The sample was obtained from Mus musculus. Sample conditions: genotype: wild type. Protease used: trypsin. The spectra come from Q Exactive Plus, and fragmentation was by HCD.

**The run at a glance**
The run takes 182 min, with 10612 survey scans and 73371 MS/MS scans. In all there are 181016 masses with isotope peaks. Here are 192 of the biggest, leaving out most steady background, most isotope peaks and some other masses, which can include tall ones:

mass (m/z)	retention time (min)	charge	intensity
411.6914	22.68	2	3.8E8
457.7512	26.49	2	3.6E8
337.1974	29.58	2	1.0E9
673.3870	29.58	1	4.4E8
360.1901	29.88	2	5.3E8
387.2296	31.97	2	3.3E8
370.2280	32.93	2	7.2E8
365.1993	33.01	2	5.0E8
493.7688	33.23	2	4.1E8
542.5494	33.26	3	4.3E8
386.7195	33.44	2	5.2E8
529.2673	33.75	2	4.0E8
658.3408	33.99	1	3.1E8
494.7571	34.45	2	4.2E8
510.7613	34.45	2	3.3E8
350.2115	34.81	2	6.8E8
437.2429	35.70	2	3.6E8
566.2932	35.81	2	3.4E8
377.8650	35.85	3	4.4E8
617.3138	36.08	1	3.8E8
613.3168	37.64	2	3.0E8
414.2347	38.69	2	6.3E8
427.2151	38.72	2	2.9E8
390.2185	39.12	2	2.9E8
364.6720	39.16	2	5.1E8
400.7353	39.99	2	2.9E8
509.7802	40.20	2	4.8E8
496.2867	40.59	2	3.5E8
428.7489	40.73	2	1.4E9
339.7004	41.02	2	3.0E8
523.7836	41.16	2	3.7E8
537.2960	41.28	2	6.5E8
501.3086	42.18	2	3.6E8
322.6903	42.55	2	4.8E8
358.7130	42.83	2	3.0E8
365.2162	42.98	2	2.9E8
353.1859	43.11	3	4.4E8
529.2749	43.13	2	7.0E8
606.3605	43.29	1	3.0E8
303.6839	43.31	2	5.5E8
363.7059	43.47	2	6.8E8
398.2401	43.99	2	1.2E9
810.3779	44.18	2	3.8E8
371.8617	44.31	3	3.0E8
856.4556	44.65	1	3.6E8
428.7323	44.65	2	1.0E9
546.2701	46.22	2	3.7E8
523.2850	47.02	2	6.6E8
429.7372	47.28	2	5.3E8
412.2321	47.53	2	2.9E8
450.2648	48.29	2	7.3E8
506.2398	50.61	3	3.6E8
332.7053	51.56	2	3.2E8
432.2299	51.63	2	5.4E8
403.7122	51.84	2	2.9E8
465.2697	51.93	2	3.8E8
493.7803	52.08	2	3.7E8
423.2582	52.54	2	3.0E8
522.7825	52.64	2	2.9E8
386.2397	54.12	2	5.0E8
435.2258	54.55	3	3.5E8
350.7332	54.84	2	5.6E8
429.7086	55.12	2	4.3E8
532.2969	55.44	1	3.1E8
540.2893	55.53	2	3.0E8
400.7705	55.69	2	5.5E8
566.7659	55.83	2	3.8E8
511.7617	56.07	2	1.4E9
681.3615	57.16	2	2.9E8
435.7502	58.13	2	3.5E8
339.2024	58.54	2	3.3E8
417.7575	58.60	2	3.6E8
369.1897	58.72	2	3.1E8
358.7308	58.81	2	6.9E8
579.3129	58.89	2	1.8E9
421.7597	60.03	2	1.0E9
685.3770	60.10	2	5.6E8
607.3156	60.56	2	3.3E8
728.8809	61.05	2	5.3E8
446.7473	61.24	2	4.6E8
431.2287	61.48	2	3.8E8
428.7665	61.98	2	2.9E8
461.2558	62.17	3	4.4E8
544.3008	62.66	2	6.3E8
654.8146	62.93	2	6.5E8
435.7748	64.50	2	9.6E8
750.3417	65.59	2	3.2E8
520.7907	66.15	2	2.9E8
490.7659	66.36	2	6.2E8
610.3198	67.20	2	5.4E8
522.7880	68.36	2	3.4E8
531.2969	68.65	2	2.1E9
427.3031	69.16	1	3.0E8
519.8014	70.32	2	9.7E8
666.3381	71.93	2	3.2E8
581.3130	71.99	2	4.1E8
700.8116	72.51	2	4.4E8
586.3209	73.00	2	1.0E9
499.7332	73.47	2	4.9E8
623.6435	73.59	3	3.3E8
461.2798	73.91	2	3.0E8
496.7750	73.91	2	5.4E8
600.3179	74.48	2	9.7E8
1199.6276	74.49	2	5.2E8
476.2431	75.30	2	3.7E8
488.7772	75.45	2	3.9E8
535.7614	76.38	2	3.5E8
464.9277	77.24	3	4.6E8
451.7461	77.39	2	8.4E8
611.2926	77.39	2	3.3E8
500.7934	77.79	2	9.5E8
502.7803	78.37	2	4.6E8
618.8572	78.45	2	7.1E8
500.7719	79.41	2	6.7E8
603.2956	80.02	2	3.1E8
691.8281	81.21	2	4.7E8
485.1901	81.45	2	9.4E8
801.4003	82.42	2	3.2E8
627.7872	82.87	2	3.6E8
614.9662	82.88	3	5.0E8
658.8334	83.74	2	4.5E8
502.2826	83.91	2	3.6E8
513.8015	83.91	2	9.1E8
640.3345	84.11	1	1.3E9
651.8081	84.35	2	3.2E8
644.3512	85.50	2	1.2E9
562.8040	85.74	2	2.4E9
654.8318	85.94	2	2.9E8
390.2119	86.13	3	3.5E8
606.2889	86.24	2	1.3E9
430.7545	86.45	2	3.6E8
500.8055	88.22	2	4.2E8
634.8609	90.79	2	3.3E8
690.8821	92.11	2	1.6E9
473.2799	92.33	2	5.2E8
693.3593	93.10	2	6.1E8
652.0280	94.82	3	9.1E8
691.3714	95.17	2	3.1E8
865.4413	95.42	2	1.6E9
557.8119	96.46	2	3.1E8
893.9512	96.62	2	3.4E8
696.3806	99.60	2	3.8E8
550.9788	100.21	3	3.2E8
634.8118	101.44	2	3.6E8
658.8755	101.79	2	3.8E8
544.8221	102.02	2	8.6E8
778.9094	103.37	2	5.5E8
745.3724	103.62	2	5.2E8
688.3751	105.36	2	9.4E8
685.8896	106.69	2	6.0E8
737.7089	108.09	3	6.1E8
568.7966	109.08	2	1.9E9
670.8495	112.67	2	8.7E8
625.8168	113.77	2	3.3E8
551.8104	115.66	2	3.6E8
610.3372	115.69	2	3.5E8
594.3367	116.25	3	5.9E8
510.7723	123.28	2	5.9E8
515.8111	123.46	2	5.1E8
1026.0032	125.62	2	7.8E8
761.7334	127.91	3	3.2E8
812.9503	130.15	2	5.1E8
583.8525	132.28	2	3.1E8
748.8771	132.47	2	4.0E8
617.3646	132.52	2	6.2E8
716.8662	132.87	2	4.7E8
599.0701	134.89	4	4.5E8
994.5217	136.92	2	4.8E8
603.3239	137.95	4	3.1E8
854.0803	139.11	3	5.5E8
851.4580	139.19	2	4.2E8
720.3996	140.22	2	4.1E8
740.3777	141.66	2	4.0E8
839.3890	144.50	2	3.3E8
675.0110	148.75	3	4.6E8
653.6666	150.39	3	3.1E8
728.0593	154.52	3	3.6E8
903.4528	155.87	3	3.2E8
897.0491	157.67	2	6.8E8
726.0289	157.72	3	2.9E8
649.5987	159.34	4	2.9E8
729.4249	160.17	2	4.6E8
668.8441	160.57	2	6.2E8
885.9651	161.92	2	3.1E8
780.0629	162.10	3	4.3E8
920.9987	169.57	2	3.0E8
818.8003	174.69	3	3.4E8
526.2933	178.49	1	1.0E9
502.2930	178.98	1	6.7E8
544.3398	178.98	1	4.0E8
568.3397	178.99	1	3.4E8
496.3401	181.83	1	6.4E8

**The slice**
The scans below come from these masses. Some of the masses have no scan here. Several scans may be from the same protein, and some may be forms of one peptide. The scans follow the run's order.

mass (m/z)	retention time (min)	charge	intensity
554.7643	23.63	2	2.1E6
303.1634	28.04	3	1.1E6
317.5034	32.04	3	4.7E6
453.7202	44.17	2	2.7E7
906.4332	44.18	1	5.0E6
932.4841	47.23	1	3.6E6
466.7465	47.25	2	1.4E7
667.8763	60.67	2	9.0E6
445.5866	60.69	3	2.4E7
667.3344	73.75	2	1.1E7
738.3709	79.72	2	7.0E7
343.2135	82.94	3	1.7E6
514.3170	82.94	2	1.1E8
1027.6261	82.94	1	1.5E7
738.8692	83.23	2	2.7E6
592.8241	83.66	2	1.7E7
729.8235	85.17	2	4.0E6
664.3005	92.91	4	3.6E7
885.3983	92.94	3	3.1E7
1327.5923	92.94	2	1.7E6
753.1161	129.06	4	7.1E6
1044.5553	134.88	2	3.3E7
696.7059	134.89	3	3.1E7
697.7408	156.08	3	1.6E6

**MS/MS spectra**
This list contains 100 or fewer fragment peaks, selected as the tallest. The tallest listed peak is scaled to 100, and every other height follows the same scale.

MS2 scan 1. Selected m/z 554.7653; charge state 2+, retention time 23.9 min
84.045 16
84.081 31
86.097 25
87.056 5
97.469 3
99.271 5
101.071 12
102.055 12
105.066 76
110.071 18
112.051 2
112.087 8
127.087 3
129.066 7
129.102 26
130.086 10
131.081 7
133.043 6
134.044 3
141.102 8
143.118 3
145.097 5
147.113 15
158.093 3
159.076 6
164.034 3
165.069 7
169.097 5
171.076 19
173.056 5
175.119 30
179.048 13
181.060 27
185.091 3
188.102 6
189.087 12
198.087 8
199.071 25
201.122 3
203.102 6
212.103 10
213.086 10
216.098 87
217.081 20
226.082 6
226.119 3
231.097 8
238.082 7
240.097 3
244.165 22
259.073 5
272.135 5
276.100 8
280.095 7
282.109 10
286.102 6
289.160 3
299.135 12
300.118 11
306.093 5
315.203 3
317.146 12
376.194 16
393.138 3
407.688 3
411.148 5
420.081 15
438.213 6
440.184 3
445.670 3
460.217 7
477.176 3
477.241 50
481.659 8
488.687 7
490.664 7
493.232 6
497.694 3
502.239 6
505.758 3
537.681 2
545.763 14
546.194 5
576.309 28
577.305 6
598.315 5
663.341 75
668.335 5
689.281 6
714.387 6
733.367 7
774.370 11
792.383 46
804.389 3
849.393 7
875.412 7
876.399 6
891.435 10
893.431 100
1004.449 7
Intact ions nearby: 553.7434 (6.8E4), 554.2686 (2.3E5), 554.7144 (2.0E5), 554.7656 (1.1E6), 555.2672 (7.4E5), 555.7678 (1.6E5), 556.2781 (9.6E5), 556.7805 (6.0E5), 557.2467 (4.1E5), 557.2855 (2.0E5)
Peak annotations:
* 175.12 = y1 +R
* 289.16 = y2 +N
* 376.19 = y3 +S
* 477.24 = y4 +T
* 576.31 = y5 +V
* 663.34 = y6 +S
* 792.38 = y7 +E
* 893.43 = y8 +T
* 216.10 = b2 +SQ
* 317.15 = b3 +T
* 158.09 = y1-NH3
* 272.14 = y2-NH3
* 460.22 = y4-NH3
* 774.37 = y7-H2O
* 876.40 = y8-NH3
* 438.21 = y8-H2O^2+
* 502.24 = y9-H2O^2+
* 198.09 = b2-H2O
* 199.07 = b2-NH3
* 299.14 = b3-H2O
* 300.12 = b3-NH3
* 188.10 = a2
* 545.76 = precursor-H2O^2+
* 171.08 = TS-H2O internal
* 189.09 = TS internal
* 201.12 = VT internal
* 203.10 = TE-CO internal
* 213.09 = TE-H2O internal
* 217.08 = ES internal
* 231.10 = TE internal
* 84.05 = Imm-E-H2O
* 87.06 = Imm-N
* 101.07 = Imm-Q
* 102.06 = Imm-E
* 112.09 = Imm-R-NH3
Proposed sequence: SQTESVTSNR (prob. 99%)
Source protein: AP2-associated protein kinase 1 (Aak1, Q3UHJ0)

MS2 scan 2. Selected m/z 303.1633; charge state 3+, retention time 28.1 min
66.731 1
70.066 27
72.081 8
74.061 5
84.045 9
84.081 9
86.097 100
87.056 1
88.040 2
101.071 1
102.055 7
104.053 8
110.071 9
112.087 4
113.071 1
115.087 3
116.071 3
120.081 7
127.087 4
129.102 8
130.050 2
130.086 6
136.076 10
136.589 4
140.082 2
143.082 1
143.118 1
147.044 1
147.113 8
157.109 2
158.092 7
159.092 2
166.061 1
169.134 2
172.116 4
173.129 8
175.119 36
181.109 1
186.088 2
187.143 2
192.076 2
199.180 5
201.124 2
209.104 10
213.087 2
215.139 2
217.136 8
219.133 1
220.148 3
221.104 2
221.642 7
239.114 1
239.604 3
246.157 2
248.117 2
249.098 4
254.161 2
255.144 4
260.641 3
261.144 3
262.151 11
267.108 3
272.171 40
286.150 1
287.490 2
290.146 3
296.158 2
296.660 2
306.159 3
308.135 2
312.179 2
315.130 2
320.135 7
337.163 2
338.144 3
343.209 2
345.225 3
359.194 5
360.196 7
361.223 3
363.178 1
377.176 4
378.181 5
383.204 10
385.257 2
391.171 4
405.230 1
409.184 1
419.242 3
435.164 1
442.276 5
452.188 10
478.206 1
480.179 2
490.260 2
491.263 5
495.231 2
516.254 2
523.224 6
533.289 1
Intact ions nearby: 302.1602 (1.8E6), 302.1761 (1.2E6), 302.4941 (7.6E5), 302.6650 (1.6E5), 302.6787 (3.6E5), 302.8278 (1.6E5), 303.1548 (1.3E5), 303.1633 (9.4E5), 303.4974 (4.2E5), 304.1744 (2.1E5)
Peak annotations:
* 175.12 = y1 +R
* 272.17 = y2 +P
* 136.59 = y2^2+
* 385.26 = y3 +L
* 209.10 = b2 +AH
* 337.16 = b3 +Q
* 452.19 = b4 +D
* 523.22 = b5 +A
* 157.11 = y1-H2O
* 158.09 = y1-NH3
* 254.16 = y2-H2O
* 255.14 = y2-NH3
* 320.14 = b3-NH3
* 435.16 = b4-NH3
* 181.11 = a2
* 495.23 = a5
* 315.13 = QDA internal
* 70.07 = Imm-P
* 84.05 = Imm-Q-NH3
* 86.10 = Imm-L/I
* 88.04 = Imm-D
* 101.07 = Imm-Q
* 110.07 = Imm-H
* 112.09 = Imm-R-NH3
Proposed sequence: AHQDALPR (prob. 98%)
Source protein: Carnitine O-acetyltransferase (Crat, P47934)

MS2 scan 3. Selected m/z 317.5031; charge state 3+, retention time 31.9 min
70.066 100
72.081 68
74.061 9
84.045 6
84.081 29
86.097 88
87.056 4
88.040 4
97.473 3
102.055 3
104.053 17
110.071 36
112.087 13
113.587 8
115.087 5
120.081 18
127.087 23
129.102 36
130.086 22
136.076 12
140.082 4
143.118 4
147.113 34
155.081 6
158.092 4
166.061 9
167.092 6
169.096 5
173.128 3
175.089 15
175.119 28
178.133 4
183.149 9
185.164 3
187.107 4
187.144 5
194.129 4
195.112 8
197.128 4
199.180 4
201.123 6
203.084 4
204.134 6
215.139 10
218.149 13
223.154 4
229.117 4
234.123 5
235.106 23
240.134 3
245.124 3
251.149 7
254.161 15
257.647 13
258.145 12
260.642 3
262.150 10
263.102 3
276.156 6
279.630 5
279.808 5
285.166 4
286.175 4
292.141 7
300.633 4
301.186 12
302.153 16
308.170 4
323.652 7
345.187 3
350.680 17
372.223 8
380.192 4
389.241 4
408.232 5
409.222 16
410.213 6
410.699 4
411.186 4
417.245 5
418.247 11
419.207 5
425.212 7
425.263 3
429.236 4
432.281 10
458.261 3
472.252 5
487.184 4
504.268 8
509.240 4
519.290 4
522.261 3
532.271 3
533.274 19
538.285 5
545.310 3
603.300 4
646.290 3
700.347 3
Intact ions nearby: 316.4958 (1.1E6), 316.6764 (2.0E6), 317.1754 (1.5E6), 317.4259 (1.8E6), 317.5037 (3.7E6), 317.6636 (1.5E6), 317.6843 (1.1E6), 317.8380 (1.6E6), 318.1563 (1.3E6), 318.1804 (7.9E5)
Peak annotations:
* 175.12 = y1 +R
* 262.15 = y2 +S
* 409.22 = y3 +F
* 603.30 = y4 +H[+57.0215]
* 302.15 = y4^2+
* 700.35 = y5 +P
* 350.68 = y5^2+
* 234.12 = y5^3+
* 419.21 = y6^2+ +H
* 279.81 = y6^3+
* 251.15 = b2 +LH
* 158.09 = y1-NH3
* 245.12 = y2-NH3
* 410.70 = y6-NH3^2+
* 223.15 = a2
* 70.07 = Imm-P
* 86.10 = Imm-L/I
* 110.07 = Imm-H
* 112.09 = Imm-R-NH3
* 120.08 = Imm-F
Proposed sequence: LHPH[+57.0215]FSR (prob. 75%)
Source protein: Hexokinase-1 (Hk1, P17710) (or a close relative), if the peptide is right

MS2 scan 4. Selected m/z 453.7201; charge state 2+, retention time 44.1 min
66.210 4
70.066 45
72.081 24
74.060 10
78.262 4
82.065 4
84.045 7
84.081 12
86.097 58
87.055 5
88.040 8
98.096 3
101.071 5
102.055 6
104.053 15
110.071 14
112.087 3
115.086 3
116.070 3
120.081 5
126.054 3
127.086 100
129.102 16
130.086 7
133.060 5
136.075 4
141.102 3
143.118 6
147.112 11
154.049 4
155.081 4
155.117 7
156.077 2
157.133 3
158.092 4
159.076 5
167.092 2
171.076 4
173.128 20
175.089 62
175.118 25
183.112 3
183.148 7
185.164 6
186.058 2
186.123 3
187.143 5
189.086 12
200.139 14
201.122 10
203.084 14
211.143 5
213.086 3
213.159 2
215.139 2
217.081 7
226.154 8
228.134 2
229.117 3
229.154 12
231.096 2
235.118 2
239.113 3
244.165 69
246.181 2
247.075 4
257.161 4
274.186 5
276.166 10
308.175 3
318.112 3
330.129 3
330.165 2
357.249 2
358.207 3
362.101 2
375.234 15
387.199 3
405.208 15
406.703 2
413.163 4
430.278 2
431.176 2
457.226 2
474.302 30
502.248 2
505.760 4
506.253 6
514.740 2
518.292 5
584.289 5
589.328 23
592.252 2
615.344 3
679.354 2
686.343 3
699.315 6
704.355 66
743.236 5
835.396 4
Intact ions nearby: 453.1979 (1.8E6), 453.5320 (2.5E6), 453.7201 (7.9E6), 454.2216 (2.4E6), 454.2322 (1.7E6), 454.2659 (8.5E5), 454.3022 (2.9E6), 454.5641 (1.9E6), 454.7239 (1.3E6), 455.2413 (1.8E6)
Peak annotations:
* 175.12 = y1 +R
* 274.19 = y2 +V
* 375.23 = y3 +T
* 474.30 = y4 +V
* 589.33 = y5 +N[+0.9840]
* 704.36 = y6 +D
* 835.40 = y7 +M
* 203.08 = b2 +AM
* 318.11 = b3 +D
* 158.09 = y1-NH3
* 257.16 = y2-NH3
* 358.21 = y3-NH3
* 686.34 = y6-H2O
* 175.09 = a2
* 330.13 = DN[+0.9840]V internal
* 362.10 = MDN[+0.9840] internal
* 431.18 = DN[+0.9840]VT internal
* 72.08 = Imm-V
* 74.06 = Imm-T
* 88.04 = Imm-D
* 104.05 = Imm-M
* 112.09 = Imm-R-NH3
Proposed sequence: AMDN[+0.9840]VTVR (prob. 99%)
Source protein: Neurotrimin (Ntm, Q99PJ0)

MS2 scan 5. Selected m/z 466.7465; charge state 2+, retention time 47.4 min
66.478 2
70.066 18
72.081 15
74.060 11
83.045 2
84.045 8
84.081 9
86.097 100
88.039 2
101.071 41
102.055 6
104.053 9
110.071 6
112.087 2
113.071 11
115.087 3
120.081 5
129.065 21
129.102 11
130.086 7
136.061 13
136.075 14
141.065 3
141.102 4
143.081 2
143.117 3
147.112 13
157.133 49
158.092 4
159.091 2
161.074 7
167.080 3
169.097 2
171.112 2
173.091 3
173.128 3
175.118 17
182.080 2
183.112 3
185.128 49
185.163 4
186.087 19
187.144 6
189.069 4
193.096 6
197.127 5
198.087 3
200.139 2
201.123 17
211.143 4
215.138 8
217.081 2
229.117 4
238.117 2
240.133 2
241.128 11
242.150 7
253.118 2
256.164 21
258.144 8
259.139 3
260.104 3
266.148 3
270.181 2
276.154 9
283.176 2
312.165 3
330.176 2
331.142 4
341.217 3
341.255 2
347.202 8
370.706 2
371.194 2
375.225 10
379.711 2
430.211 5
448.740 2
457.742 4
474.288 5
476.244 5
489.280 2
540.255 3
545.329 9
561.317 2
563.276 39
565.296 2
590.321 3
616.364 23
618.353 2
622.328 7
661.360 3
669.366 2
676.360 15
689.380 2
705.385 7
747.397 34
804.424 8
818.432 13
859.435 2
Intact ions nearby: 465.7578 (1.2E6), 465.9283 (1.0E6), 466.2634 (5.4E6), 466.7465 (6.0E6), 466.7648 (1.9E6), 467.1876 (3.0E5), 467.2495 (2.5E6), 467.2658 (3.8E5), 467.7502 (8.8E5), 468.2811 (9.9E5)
Peak annotations:
* 147.11 = y1 +K
* 276.15 = y2 +E
* 375.23 = y3 +V
* 474.29 = y4 +V
* 545.33 = y5 +A
* 616.36 = y6 +A
* 747.40 = y7 +M
* 804.42 = y8 +G
* 129.07 = b2 +GA
* 186.09 = b3 +G
* 129.10 = y1-H2O
* 130.09 = y1-NH3
* 258.14 = y2-H2O
* 540.26 = b7-H2O
* 101.07 = a2
* 158.09 = a3
* 457.74 = precursor-H2O^2+
* 242.15 = AAV internal
* 260.10 = AGM internal
* 270.18 = AVV internal
* 331.14 = AGMA internal
* 341.22 = AAVV internal
* 72.08 = Imm-V
* 84.05 = Imm-E-H2O
* 84.08 = Imm-K-NH3
* 102.06 = Imm-E
* 104.05 = Imm-M
Proposed sequence: GAGMAAVVEK (prob. 99%)
Source protein: Hexokinase-1 (Hk1, P17710)

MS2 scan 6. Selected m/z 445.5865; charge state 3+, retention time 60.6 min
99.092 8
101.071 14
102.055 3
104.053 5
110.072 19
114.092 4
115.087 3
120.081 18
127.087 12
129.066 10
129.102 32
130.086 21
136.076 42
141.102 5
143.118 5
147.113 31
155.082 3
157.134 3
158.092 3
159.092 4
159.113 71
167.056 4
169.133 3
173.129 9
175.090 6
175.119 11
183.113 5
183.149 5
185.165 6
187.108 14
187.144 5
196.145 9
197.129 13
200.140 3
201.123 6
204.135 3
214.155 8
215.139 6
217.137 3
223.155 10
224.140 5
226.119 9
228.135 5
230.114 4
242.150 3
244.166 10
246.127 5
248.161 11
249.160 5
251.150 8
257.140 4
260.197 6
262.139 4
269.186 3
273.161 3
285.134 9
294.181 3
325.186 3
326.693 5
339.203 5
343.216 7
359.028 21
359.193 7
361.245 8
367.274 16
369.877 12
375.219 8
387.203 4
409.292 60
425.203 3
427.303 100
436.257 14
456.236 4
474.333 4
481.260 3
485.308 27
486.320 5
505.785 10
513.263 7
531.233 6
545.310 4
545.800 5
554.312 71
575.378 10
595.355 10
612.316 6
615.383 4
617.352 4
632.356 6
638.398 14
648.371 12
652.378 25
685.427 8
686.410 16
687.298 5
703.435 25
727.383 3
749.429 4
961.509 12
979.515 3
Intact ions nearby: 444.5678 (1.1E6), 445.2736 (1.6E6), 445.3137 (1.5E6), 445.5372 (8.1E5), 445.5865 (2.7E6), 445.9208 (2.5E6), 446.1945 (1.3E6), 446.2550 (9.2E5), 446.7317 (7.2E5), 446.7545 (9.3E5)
Peak annotations:
* 147.11 = y1 +K
* 262.14 = y2 +D
* 359.19 = y3 +P
* 513.26 = y5 +GP
* 257.14 = y5^2+
* 505.79 = y9^2+
* 554.31 = y10^2+ +P
* 369.88 = y10^3+
* 632.36 = y12^2+ +GV
* 129.07 = b2 +AG
* 228.14 = b3 +V
* 325.19 = b4 +P
* 129.10 = y1-H2O
* 130.09 = y1-NH3
* 545.31 = y10-H2O^2+
* 545.80 = y10-NH3^2+
* 101.07 = a2
* 200.14 = a3
* 102.06 = Imm-E
Proposed sequence: AGVPLRVEGPPDK (prob. 99%)
Source protein: Ganglioside-induced differentiation-associated protein 1 (Gdap1, O88741)

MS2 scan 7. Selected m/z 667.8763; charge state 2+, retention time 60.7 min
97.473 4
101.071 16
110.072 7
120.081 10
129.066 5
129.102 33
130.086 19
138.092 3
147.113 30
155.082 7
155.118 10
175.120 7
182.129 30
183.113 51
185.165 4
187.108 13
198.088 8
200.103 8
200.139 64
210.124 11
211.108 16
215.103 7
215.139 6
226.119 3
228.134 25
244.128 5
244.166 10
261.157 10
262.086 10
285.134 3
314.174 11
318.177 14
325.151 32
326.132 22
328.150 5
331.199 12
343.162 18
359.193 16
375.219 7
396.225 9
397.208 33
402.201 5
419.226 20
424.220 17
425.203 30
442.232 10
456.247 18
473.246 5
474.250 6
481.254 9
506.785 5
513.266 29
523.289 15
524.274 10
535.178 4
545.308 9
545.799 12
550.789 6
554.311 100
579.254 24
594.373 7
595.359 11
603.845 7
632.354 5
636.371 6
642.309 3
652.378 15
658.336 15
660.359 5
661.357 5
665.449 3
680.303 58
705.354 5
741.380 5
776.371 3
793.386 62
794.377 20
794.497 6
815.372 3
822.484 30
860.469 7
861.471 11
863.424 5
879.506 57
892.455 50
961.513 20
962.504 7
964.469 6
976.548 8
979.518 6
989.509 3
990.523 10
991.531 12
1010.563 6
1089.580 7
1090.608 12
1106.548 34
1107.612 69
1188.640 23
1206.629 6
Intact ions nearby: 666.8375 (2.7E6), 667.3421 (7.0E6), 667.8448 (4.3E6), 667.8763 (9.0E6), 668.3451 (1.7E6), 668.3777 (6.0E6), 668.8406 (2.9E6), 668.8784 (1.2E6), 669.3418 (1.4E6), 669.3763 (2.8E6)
Same neutral mass as scan 6, at another charge and at about the same time. The peaks in common include that scan's b2, b3, y1, y3, y5, y10^2+ and y12^2+.
Peak annotations:
* 147.11 = y1 +K
* 359.19 = y3 +PD
* 456.25 = y4 +P
* 513.27 = y5 +G
* 642.31 = y6 +E
* 741.38 = y7 +V
* 1010.56 = y9 +LR
* 1107.61 = y10 +P
* 554.31 = y10^2+
* 603.85 = y11^2+ +V
* 632.35 = y12^2+ +G
* 129.07 = b2 +AG
* 228.13 = b3 +V
* 594.37 = b6 +PLR
* 822.48 = b8 +VE
* 879.51 = b9 +G
* 976.55 = b10 +P
* 1188.64 = b12 +PD
* 129.10 = y1-H2O
* 130.09 = y1-NH3
* 244.13 = y2-H2O
* 545.31 = y10-H2O^2+
* 545.80 = y10-NH3^2+
* 210.12 = b3-H2O
* 101.07 = a2
* 200.14 = a3
* 595.36 = PLRVE internal
* 652.38 = PLRVEG internal
Proposed sequence: AGVPLRVEGPPDK (prob. 99%)
Source protein: Ganglioside-induced differentiation-associated protein 1 (Gdap1, O88741)
Probably mixed in: QVDVVITC[+57.0215]TGNK/2 at m/z 667.34, with y2 261.16, y3 318.18, b3 343.16, y4 419.23, b4 442.23, y5 579.25, y6 680.30, y7 793.39, y8 892.46, y9 991.53, y10 1106.55

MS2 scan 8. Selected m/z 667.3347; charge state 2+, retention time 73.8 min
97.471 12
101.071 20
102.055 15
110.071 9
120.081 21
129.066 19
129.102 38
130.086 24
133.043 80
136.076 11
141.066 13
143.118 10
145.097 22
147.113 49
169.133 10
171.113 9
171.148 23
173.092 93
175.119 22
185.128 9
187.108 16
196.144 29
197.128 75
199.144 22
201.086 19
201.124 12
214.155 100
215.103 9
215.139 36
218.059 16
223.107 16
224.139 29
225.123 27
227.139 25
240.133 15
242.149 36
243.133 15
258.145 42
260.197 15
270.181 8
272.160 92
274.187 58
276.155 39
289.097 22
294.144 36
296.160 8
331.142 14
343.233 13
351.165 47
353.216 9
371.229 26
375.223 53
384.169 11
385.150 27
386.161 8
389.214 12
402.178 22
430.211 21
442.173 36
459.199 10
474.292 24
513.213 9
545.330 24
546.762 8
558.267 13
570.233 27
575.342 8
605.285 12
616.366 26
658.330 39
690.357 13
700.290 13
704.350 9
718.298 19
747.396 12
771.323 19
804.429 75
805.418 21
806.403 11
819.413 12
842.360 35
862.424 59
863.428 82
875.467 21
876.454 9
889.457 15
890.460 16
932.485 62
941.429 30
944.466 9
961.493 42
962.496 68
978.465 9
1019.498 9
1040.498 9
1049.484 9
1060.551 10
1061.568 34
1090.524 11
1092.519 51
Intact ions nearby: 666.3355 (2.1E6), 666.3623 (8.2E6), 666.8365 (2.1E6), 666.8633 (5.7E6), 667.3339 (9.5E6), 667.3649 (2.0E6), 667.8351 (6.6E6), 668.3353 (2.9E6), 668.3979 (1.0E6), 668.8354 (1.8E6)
Compared with scan 5, the neutral mass is about 401.18 Da heavier. Recurring here: scan 5's y1, y2, y3, y4, y5, y6, y7 and y8.
Peak annotations:
* 147.11 = y1 +K
* 276.16 = y2 +E
* 375.22 = y3 +V
* 474.29 = y4 +V
* 545.33 = y5 +A
* 616.37 = y6 +A
* 747.40 = y7 +M
* 804.43 = y8 +G
* 875.47 = y9 +A
* 932.49 = y10 +G
* 1092.52 = y11 +C[+57.0215]
* 546.76 = y11^2+
* 242.15 = b2 +QL
* 402.18 = b3 +C[+57.0215]
* 459.20 = b4 +G
* 718.30 = b7 +AGM
* 129.10 = y1-H2O
* 130.09 = y1-NH3
* 258.15 = y2-H2O
* 224.14 = b2-H2O
* 225.12 = b2-NH3
* 384.17 = b3-H2O
* 385.15 = b3-NH3
* 442.17 = b4-NH3
* 513.21 = b5-NH3
* 570.23 = b6-NH3
* 700.29 = b7-H2O
* 771.32 = b8-H2O
* 842.36 = b9-H2O
* 941.43 = b10-H2O
* 1040.50 = b11-H2O
* 101.07 = a1
* 214.16 = a2
* 658.33 = precursor-H2O^2+
* 270.18 = AVV internal
* 289.10 = C[+57.0215]GA internal
* 331.14 = LC[+57.0215]G internal
* 102.06 = Imm-E
* 133.04 = Imm-C(cam)
Proposed sequence: QLC[+57.0215]GAGMAAVVEK (prob. 99%)
Source protein: Hexokinase-1 (Hk1, P17710)

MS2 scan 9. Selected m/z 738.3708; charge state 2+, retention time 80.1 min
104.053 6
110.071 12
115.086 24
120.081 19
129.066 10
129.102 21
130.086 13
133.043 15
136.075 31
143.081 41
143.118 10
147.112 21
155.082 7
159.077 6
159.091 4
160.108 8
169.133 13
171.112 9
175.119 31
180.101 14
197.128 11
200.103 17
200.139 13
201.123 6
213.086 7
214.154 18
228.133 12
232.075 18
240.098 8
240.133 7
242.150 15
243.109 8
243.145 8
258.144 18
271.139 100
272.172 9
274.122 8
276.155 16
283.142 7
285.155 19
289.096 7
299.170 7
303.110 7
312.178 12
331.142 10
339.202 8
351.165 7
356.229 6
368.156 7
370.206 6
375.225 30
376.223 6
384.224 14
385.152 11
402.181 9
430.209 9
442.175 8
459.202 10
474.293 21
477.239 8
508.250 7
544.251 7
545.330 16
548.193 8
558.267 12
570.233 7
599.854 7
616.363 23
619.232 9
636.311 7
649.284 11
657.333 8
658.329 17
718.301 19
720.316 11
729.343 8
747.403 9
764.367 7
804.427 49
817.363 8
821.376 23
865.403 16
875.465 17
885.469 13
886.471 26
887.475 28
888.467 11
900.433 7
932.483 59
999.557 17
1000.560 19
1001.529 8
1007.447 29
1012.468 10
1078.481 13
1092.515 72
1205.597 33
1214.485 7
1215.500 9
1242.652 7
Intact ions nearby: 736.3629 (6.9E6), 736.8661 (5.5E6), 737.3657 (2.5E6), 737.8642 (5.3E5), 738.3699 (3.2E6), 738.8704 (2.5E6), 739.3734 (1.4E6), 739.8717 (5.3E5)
Against scan 8, this peptide measures about 142.07 Da heavier. Shared peaks include scan 8's y4, y5, y6, y7, y8, y9, y10 and y11. Shifted by that mass: scan 8's b2 to 384.22 (b4 here), b3 to 544.25 (b5 here).
Peak annotations:
* 147.11 = y1 +K
* 276.16 = y2 +E
* 375.23 = y3 +V
* 474.29 = y4 +V
* 545.33 = y5 +A
* 616.36 = y6 +A
* 747.40 = y7 +M
* 804.43 = y8 +G
* 875.47 = y9 +A
* 932.48 = y10 +G
* 1092.52 = y11 +C[+57.0215]
* 1205.60 = y12 +L
* 143.08 = b2 +AA
* 271.14 = b3 +Q
* 384.22 = b4 +L
* 544.25 = b5 +C[+57.0215]
* 129.10 = y1-H2O
* 130.09 = y1-NH3
* 258.14 = y2-H2O
* 658.33 = y13-H2O^2+
* 115.09 = a2
* 243.15 = a3
* 356.23 = a4
* 129.07 = GA internal
* 143.12 = AV-CO internal
* 171.11 = AV internal
* 200.10 = AQ internal
* 214.15 = QL-CO internal
* 242.15 = QL internal
* 274.12 = LC[+57.0215] internal
* 289.10 = C[+57.0215]GA internal
* 331.14 = LC[+57.0215]G internal
* 402.18 = QLC[+57.0215] internal
* 459.20 = QLC[+57.0215]G internal
* 104.05 = Imm-M
* 133.04 = Imm-C(cam)
Proposed sequence: AAQLC[+57.0215]GAGMAAVVEK (prob. 99%)
Source protein: Hexokinase-1 (Hk1, P17710)

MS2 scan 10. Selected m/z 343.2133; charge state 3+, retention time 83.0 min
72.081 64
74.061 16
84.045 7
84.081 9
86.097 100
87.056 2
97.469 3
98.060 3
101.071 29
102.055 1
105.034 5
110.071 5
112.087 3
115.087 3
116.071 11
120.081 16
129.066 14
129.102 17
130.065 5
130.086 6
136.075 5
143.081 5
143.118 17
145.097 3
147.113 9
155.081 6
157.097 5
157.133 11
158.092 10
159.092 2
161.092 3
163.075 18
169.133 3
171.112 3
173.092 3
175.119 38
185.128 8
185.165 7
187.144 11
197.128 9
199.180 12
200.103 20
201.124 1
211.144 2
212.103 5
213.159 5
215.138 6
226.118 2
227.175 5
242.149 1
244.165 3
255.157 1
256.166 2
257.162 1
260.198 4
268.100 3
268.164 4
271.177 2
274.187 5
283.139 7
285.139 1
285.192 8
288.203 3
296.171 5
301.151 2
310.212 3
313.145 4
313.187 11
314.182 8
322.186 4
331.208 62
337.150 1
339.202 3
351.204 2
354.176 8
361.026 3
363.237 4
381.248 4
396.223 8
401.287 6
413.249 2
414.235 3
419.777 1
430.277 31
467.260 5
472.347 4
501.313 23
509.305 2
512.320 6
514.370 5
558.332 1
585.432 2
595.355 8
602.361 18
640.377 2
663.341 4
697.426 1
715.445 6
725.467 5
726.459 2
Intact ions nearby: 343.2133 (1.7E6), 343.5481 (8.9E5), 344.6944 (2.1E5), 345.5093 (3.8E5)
Peak annotations:
* 175.12 = y1 +R
* 274.19 = y2 +V
* 331.21 = y3 +G
* 430.28 = y4 +V
* 501.31 = y5 +A
* 602.36 = y6 +T
* 715.45 = y7 +I
* 129.07 = b2 +GA
* 200.10 = b3 +A
* 313.19 = b4 +L
* 697.43 = b8
* 158.09 = y1-NH3
* 257.16 = y2-NH3
* 314.18 = y3-NH3
* 413.25 = y4-NH3
* 509.31 = b6-H2O
* 101.07 = a2
* 285.19 = a4
* 115.09 = AA-CO internal
* 129.10 = VG-CO internal
* 143.08 = AA internal
* 143.12 = AV-CO internal
* 145.10 = TA-CO internal
* 155.08 = TA-H2O internal
* 157.10 = VG internal
* 157.13 = AL-CO internal
* 171.11 = AV internal
* 173.09 = TA internal
* 185.13 = AL internal
* 187.14 = IT-CO internal
* 197.13 = IT-H2O internal
* 199.18 = LI-CO internal
* 215.14 = IT internal
* 227.18 = LI internal
* 256.17 = AAL internal
* 72.08 = Imm-V
* 74.06 = Imm-T
* 86.10 = Imm-L/I
* 112.09 = Imm-R-NH3
Proposed sequence: GAALITAVGVR (prob. 99%)
Source protein: Hexokinase-1 (Hk1, P17710)

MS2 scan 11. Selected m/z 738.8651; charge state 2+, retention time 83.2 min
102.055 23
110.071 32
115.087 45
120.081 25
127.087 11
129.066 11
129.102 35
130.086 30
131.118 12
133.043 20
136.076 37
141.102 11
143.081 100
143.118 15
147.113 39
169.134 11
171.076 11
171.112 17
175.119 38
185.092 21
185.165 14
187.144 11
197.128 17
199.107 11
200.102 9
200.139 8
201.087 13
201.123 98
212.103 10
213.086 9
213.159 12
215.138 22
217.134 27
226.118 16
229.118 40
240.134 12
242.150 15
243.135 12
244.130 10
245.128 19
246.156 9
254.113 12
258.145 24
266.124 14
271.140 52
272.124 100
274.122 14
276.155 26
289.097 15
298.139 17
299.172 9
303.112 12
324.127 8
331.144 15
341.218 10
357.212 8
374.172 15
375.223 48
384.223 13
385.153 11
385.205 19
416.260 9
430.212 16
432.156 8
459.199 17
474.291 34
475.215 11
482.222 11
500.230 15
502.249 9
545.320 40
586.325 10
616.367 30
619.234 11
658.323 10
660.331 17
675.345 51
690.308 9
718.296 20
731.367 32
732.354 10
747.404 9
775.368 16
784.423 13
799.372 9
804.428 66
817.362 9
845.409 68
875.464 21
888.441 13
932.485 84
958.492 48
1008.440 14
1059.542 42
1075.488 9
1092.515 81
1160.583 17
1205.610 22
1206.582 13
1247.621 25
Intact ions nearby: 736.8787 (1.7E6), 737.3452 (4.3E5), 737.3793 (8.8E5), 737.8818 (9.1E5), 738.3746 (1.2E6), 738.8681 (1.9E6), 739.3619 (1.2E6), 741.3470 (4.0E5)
Compared with scan 9, the neutral mass is about 0.99 Da heavier. Shared peaks include scan 9's y4, y6, y7, y8, y9, y10, y11 and y12. Shifted by that mass: scan 9's b3 to 272.12, b4 to 385.21.
Peak annotations:
* 147.11 = y1 +K
* 276.16 = y2 +E
* 375.22 = y3 +V
* 474.29 = y4 +V
* 616.37 = y6 +AA
* 747.40 = y7 +M
* 804.43 = y8 +G
* 875.46 = y9 +A
* 932.49 = y10 +G
* 1092.52 = y11 +C[+57.0215]
* 1205.61 = y12 +L
* 143.08 = b2 +AA
* 272.12 = b3 +Q[+0.9840]
* 385.21 = b4 +L
* 129.10 = y1-H2O
* 130.09 = y1-NH3
* 258.15 = y2-H2O
* 357.21 = y3-H2O
* 1075.49 = y11-NH3
* 254.11 = b3-H2O
* 115.09 = a2
* 244.13 = a3
* 242.15 = AAV internal
* 274.12 = MAA internal
* 289.10 = C[+57.0215]GA internal
* 331.14 = LC[+57.0215]G internal
* 341.22 = AAVV internal
* 102.06 = Imm-E
* 133.04 = Imm-C(cam)
Proposed sequence: AAQ[+0.9840]LC[+57.0215]GAGMAAVVEK (prob. 65%) / AAQLC[+57.0215]GAGMAAVVEK at M+1 (prob. 30%)
Source protein: Hexokinase-1 (Hk1, P17710)

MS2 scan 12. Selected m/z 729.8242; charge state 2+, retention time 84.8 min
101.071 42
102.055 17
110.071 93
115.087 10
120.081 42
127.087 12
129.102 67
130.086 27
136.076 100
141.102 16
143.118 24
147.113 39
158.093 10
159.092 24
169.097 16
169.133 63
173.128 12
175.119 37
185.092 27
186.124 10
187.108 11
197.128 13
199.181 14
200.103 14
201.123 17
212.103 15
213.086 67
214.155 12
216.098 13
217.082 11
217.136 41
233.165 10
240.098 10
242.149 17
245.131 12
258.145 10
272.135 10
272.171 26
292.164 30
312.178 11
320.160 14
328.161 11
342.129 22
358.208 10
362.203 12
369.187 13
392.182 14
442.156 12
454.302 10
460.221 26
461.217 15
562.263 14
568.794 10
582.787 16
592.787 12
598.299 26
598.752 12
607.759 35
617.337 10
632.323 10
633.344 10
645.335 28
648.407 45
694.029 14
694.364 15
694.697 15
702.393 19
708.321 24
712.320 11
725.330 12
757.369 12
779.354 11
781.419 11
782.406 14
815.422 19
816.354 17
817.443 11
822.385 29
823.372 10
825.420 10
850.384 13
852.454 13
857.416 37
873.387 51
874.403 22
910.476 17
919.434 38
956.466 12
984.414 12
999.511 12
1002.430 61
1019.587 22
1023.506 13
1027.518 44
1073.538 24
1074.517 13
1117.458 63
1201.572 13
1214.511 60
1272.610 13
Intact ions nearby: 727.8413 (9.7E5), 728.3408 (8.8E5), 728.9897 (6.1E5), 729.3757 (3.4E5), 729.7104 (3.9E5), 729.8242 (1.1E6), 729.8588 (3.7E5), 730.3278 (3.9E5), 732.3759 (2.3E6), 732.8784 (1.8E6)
Peak annotations:
* 175.12 = y1 +R
* 272.17 = y2 +P
* 598.30 = y4 +YY
* 873.39 = y7 +GSM
* 1002.43 = y8 +E
* 1117.46 = y9 +D
* 1214.51 = y10 +P
* 607.76 = y10^2+
* 245.13 = b2 +LM
* 158.09 = y1-NH3
* 984.41 = y8-H2O
* 598.75 = y10-H2O^2+
* 217.14 = a2
* 342.13 = PDE internal
* 102.06 = Imm-E
* 136.08 = Imm-Y
Proposed sequence: LMPDEGSMYYPR (prob. 99%)
Source protein: Ganglioside-induced differentiation-associated protein 1 (Gdap1, O88741)

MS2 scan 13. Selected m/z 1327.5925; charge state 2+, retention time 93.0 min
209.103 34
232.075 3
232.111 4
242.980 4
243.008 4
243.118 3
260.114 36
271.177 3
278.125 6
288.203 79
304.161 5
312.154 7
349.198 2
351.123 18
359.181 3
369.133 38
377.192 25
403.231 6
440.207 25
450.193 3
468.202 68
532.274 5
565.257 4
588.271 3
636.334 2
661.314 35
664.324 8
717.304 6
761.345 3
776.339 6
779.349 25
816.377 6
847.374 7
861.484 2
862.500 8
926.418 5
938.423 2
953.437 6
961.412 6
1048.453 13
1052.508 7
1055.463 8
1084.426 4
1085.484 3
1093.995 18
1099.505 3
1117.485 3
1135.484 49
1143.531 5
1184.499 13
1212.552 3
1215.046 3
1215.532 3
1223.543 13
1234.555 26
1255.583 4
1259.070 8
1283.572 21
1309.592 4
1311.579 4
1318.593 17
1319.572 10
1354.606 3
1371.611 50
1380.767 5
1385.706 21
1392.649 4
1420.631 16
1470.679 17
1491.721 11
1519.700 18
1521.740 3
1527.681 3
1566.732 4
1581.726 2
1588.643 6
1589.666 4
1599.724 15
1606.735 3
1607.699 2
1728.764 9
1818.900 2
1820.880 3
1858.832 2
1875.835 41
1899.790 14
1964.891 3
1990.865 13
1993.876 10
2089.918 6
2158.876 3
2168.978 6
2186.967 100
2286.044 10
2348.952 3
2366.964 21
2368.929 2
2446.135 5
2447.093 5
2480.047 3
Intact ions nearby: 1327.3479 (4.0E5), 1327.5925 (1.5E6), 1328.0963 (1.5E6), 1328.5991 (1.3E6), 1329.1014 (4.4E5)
Peak annotations:
* 288.20 = y2 +IR
* 403.23 = y3 +D
* 532.27 = y4 +E
* 661.31 = y5 +E
* 776.34 = y6 +D
* 847.37 = y7 +A
* 961.41 = y8 +N
* 1048.45 = y9 +S
* 1135.48 = y10 +S
* 1234.56 = y11 +V
* 1371.61 = y12 +H
* 1470.68 = y13 +V
* 1599.72 = y14 +E
* 1728.76 = y15 +E
* 1875.84 = y16 +F
* 938.42 = y16^2+
* 1990.87 = y17 +D
* 2089.92 = y18 +V
* 2186.97 = y19 +P
* 1094.00 = y19^2+
* 2286.04 = y20 +V
* 1143.53 = y20^2+
* 1223.54 = y21^2+ +C[+57.0215]
* 1259.07 = y22^2+ +A
* 209.10 = b2 +HA
* 369.13 = b3 +C[+57.0215]
* 468.20 = b4 +V
* 565.26 = b5 +P
* 664.32 = b6 +V
* 779.35 = b7 +D
* 926.42 = b8 +F
* 1055.46 = b9 +E
* 1184.50 = b10 +E
* 1283.57 = b11 +V
* 1420.63 = b12 +H
* 1519.70 = b13 +V
* 1606.74 = b14 +S
* 1993.88 = b18
* 2366.96 = b21 +EED
* 2480.05 = b22 +I
* 271.18 = y2-NH3
* 1117.49 = y10-H2O
* 1581.73 = y14-H2O
* 2168.98 = y19-H2O
* 1085.48 = y19-NH3^2+
* 351.12 = b3-H2O
* 450.19 = b4-H2O
* 761.35 = b7-H2O
* 2348.95 = b21-H2O
* 440.21 = a4
* 1255.58 = a11
* 1318.59 = precursor-H2O^2+
* 232.08 = AC[+57.0215] internal
* 312.15 = PVD internal
* 717.30 = PVDFEE internal
Proposed sequence: HAC[+57.0215]VPVDFEEVHVSSNADEEDIR (prob. 99%)
Source protein: Isocitrate dehydrogenase [NAD] subunit gamma 1, mitochondrial (Idh3g, P70404)

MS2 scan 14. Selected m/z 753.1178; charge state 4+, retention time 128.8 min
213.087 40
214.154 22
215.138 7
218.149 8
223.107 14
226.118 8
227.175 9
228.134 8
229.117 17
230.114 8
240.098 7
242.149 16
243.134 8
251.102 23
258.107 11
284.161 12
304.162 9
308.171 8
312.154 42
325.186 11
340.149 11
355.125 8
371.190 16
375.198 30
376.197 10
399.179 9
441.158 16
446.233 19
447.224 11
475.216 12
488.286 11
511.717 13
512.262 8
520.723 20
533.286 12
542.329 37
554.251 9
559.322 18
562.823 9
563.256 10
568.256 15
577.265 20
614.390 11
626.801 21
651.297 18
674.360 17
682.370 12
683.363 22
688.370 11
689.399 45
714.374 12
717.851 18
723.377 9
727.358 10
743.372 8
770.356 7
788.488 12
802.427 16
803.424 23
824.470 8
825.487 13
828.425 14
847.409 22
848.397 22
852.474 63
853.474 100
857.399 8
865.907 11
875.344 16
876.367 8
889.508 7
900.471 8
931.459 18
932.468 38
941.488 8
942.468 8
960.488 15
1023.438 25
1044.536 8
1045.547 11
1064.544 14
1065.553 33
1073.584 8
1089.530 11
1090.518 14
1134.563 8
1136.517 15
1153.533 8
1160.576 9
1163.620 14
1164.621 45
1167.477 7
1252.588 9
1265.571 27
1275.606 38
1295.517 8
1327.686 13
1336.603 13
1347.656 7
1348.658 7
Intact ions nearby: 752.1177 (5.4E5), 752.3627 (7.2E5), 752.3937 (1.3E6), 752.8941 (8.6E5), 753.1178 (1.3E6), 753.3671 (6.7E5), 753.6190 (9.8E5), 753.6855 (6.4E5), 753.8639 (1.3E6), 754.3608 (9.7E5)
Peak annotations:
* 218.15 = y2 +AK
* 542.33 = y6
* 689.40 = y7 +F
* 889.51 = y9 +TV
* 520.72 = b9^2+
* 1153.53 = b10 +I
* 577.27 = b10^2+
* 1252.59 = b11 +V
* 626.80 = b11^2+
* 865.91 = b15^2+
* 1160.58 = y12-H2O
* 770.36 = b7-H2O
* 511.72 = b9-H2O^2+
* 568.26 = b10-H2O^2+
* 1347.66 = b12-H2O
* 717.85 = b13-H2O^2+
* 857.40 = b15-NH3^2+
* 1348.66 = b12-H2O M+1
Proposed sequence: EASHYSIHDIVLSYN[+0.9840]TSDSTVFPGAVAK (prob. 85%)
Source protein: Lysosome-associated membrane glycoprotein 2 (Lamp2, P17047)

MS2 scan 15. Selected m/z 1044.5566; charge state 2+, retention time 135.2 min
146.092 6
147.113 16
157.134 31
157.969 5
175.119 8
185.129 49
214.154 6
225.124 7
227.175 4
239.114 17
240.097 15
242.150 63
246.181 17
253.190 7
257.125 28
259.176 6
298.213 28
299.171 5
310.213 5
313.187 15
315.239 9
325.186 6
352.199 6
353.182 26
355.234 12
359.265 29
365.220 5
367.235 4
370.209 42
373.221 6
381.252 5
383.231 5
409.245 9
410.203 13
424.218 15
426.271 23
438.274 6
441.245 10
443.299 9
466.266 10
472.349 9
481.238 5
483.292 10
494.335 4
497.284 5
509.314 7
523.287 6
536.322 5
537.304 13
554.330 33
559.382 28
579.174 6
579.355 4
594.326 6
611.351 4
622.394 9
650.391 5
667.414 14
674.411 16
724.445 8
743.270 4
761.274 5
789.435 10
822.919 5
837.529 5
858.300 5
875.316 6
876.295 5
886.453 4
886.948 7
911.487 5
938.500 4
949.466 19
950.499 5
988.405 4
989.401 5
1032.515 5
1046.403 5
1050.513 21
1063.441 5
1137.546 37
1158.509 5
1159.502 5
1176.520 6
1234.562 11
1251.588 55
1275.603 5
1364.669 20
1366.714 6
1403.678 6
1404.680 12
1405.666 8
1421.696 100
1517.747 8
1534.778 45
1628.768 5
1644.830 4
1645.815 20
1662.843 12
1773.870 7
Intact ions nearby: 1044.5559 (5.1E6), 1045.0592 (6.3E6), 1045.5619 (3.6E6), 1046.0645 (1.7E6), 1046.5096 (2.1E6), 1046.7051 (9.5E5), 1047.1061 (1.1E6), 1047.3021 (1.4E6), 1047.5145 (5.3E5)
Peak annotations:
* 147.11 = y1 +K
* 246.18 = y2 +V
* 359.27 = y3 +L
* 472.35 = y4 +I
* 559.38 = y5 +S
* 674.41 = y6 +D
* 789.44 = y7 +D
* 949.47 = y8 +C[+57.0215]
* 1050.51 = y9 +T
* 1137.55 = y10 +S
* 1251.59 = y11 +N
* 1364.67 = y12 +L
* 1421.70 = y13 +G
* 1534.78 = y14 +L
* 1662.84 = y15 +Q
* 185.13 = b2 +AI
* 298.21 = b3 +L
* 426.27 = b4 +Q
* 554.33 = b5 +Q
* 667.41 = b6 +L
* 1234.56 = y11-NH3
* 1403.68 = y13-H2O
* 1404.68 = y13-NH3
* 1517.75 = y14-NH3
* 1644.83 = y15-H2O
* 1645.82 = y15-NH3
* 822.92 = y15-H2O^2+
* 1773.87 = y16-NH3
* 886.95 = y16-H2O^2+
* 409.25 = b4-NH3
* 536.32 = b5-H2O
* 537.30 = b5-NH3
* 650.39 = b6-NH3
* 157.13 = a2
* 214.15 = LQ-CO internal
* 227.18 = IL internal
* 242.15 = LQ internal
* 257.13 = QQ internal
* 299.17 = QLG internal
* 355.23 = ILQ internal
* 370.21 = LQQ internal
* 483.29 = ILQQ internal
Proposed sequence: AILQQLGLNSTC[+57.0215]DDSILVK (prob. 99%)
Source protein: Hexokinase-1 (Hk1, P17710)

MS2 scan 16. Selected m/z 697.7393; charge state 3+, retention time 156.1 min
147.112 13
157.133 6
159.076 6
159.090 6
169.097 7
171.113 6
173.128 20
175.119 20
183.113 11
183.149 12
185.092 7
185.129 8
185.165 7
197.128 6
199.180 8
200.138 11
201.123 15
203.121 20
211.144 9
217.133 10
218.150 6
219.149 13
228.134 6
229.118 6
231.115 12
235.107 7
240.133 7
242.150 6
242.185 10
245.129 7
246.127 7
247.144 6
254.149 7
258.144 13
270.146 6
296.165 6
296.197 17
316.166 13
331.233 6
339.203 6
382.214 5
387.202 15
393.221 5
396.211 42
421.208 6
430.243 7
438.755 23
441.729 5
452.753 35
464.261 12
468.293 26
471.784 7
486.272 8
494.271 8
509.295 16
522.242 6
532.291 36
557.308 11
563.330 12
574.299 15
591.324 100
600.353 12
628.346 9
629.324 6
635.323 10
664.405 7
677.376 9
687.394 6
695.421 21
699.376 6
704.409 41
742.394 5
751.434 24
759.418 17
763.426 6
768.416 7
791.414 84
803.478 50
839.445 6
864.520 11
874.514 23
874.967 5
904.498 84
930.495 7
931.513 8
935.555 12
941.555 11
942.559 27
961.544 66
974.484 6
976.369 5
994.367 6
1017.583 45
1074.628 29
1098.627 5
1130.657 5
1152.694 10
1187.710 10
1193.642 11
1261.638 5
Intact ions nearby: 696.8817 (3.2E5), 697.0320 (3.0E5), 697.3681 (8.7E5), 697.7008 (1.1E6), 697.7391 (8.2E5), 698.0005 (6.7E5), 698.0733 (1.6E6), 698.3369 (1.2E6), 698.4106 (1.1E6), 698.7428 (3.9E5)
Peak annotations:
* 175.12 = y1 +R
* 393.22 = y3 +AF
* 494.27 = y4 +T
* 591.32 = y5 +P
* 296.17 = y5^2+
* 704.41 = y6 +L
* 803.48 = y7 +V
* 874.51 = y8 +A
* 961.54 = y9 +S
* 1074.63 = y10 +I
* 1187.71 = y11 +L
* 464.26 = b4
* 563.33 = b5 +V
* 677.38 = b6 +N
* 791.41 = b7 +N
* 396.21 = b7^2+
* 904.50 = b8 +I
* 452.75 = b8^2+
* 1017.58 = b9 +L
* 509.30 = b9^2+
* 1130.66 = b10 +I
* 574.30 = y5-NH3
* 931.51 = y17-NH3^2+
* 387.20 = b7-H2O^2+
* 600.35 = b11-H2O^2+
* 185.17 = a2
* 242.19 = a3
* 159.08 = SA internal
* 171.11 = LG internal
* 173.13 = IS-CO internal
* 183.11 = IS-H2O internal
* 183.15 = LP-CO internal
* 200.14 = NI-CO internal
* 201.12 = IS internal
* 211.14 = LP internal
* 228.13 = NI internal
* 240.13 = SAV-H2O internal
* 258.14 = SAV internal
* 270.15 = PTA internal
* 522.24 = H[+57.0215]VNN internal
Proposed sequence: VLGH[+57.0215]VNNILISAVLPTAFR (prob. 50%) / [+57.0215]-VLGHVNNILISAVLPTAFR (prob. 20%)
Source protein: Ganglioside-induced differentiation-associated protein 1 (Gdap1, O88741), if the peptide is right

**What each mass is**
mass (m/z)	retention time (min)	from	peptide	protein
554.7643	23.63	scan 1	SQTESVTSNR	Aak1
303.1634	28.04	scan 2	AHQDALPR	Crat
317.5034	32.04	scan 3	LHPH[+57.0215]FSR (uncertain)	Hk1 (or a close relative), if the peptide is right
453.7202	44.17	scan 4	AMDN[+0.9840]VTVR	Ntm
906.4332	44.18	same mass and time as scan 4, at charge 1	AMDN[+0.9840]VTVR	Ntm
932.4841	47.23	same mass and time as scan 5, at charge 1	GAGMAAVVEK	Hk1
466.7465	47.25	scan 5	GAGMAAVVEK	Hk1
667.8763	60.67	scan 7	AGVPLRVEGPPDK	Gdap1
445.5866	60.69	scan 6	AGVPLRVEGPPDK	Gdap1
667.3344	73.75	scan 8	QLC[+57.0215]GAGMAAVVEK	Hk1
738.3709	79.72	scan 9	AAQLC[+57.0215]GAGMAAVVEK	Hk1
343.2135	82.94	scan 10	GAALITAVGVR	Hk1
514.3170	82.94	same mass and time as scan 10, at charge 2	GAALITAVGVR	Hk1
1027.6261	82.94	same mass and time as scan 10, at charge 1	GAALITAVGVR	Hk1
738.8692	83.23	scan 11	AAQ[+0.9840]LC[+57.0215]GAGMAAVVEK (uncertain)	Hk1
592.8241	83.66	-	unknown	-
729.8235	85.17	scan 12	LMPDEGSMYYPR	Gdap1
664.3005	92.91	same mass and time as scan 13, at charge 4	HAC[+57.0215]VPVDFEEVHVSSNADEEDIR	Idh3g
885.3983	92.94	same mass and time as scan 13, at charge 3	HAC[+57.0215]VPVDFEEVHVSSNADEEDIR	Idh3g
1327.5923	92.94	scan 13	HAC[+57.0215]VPVDFEEVHVSSNADEEDIR	Idh3g
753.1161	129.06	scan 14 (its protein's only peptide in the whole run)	EASHYSIHDIVLSYN[+0.9840]TSDSTVFPGAVAK	Lamp2 (rests on one peptide)
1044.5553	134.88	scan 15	AILQQLGLNSTC[+57.0215]DDSILVK	Hk1
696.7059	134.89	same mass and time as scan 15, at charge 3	AILQQLGLNSTC[+57.0215]DDSILVK	Hk1
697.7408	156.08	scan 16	VLGH[+57.0215]VNNILISAVLPTAFR (only a guess)	Gdap1, if the peptide is right

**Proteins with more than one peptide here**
- Scans 5, 8, 9, 10, 11 and 15: 5 peptides of Hexokinase-1 (Hk1, P17710). These scans cover residues 858-876, 886-900 and 956-966 of its 974 residues. Scan 3 may belong here too.
- Scans 6, 7 and 12: 2 peptides of Ganglioside-induced differentiation-associated protein 1 (Gdap1, O88741). These scans cover residues 10-22 and 109-120 of its 358 residues. Scan 16 may belong here too.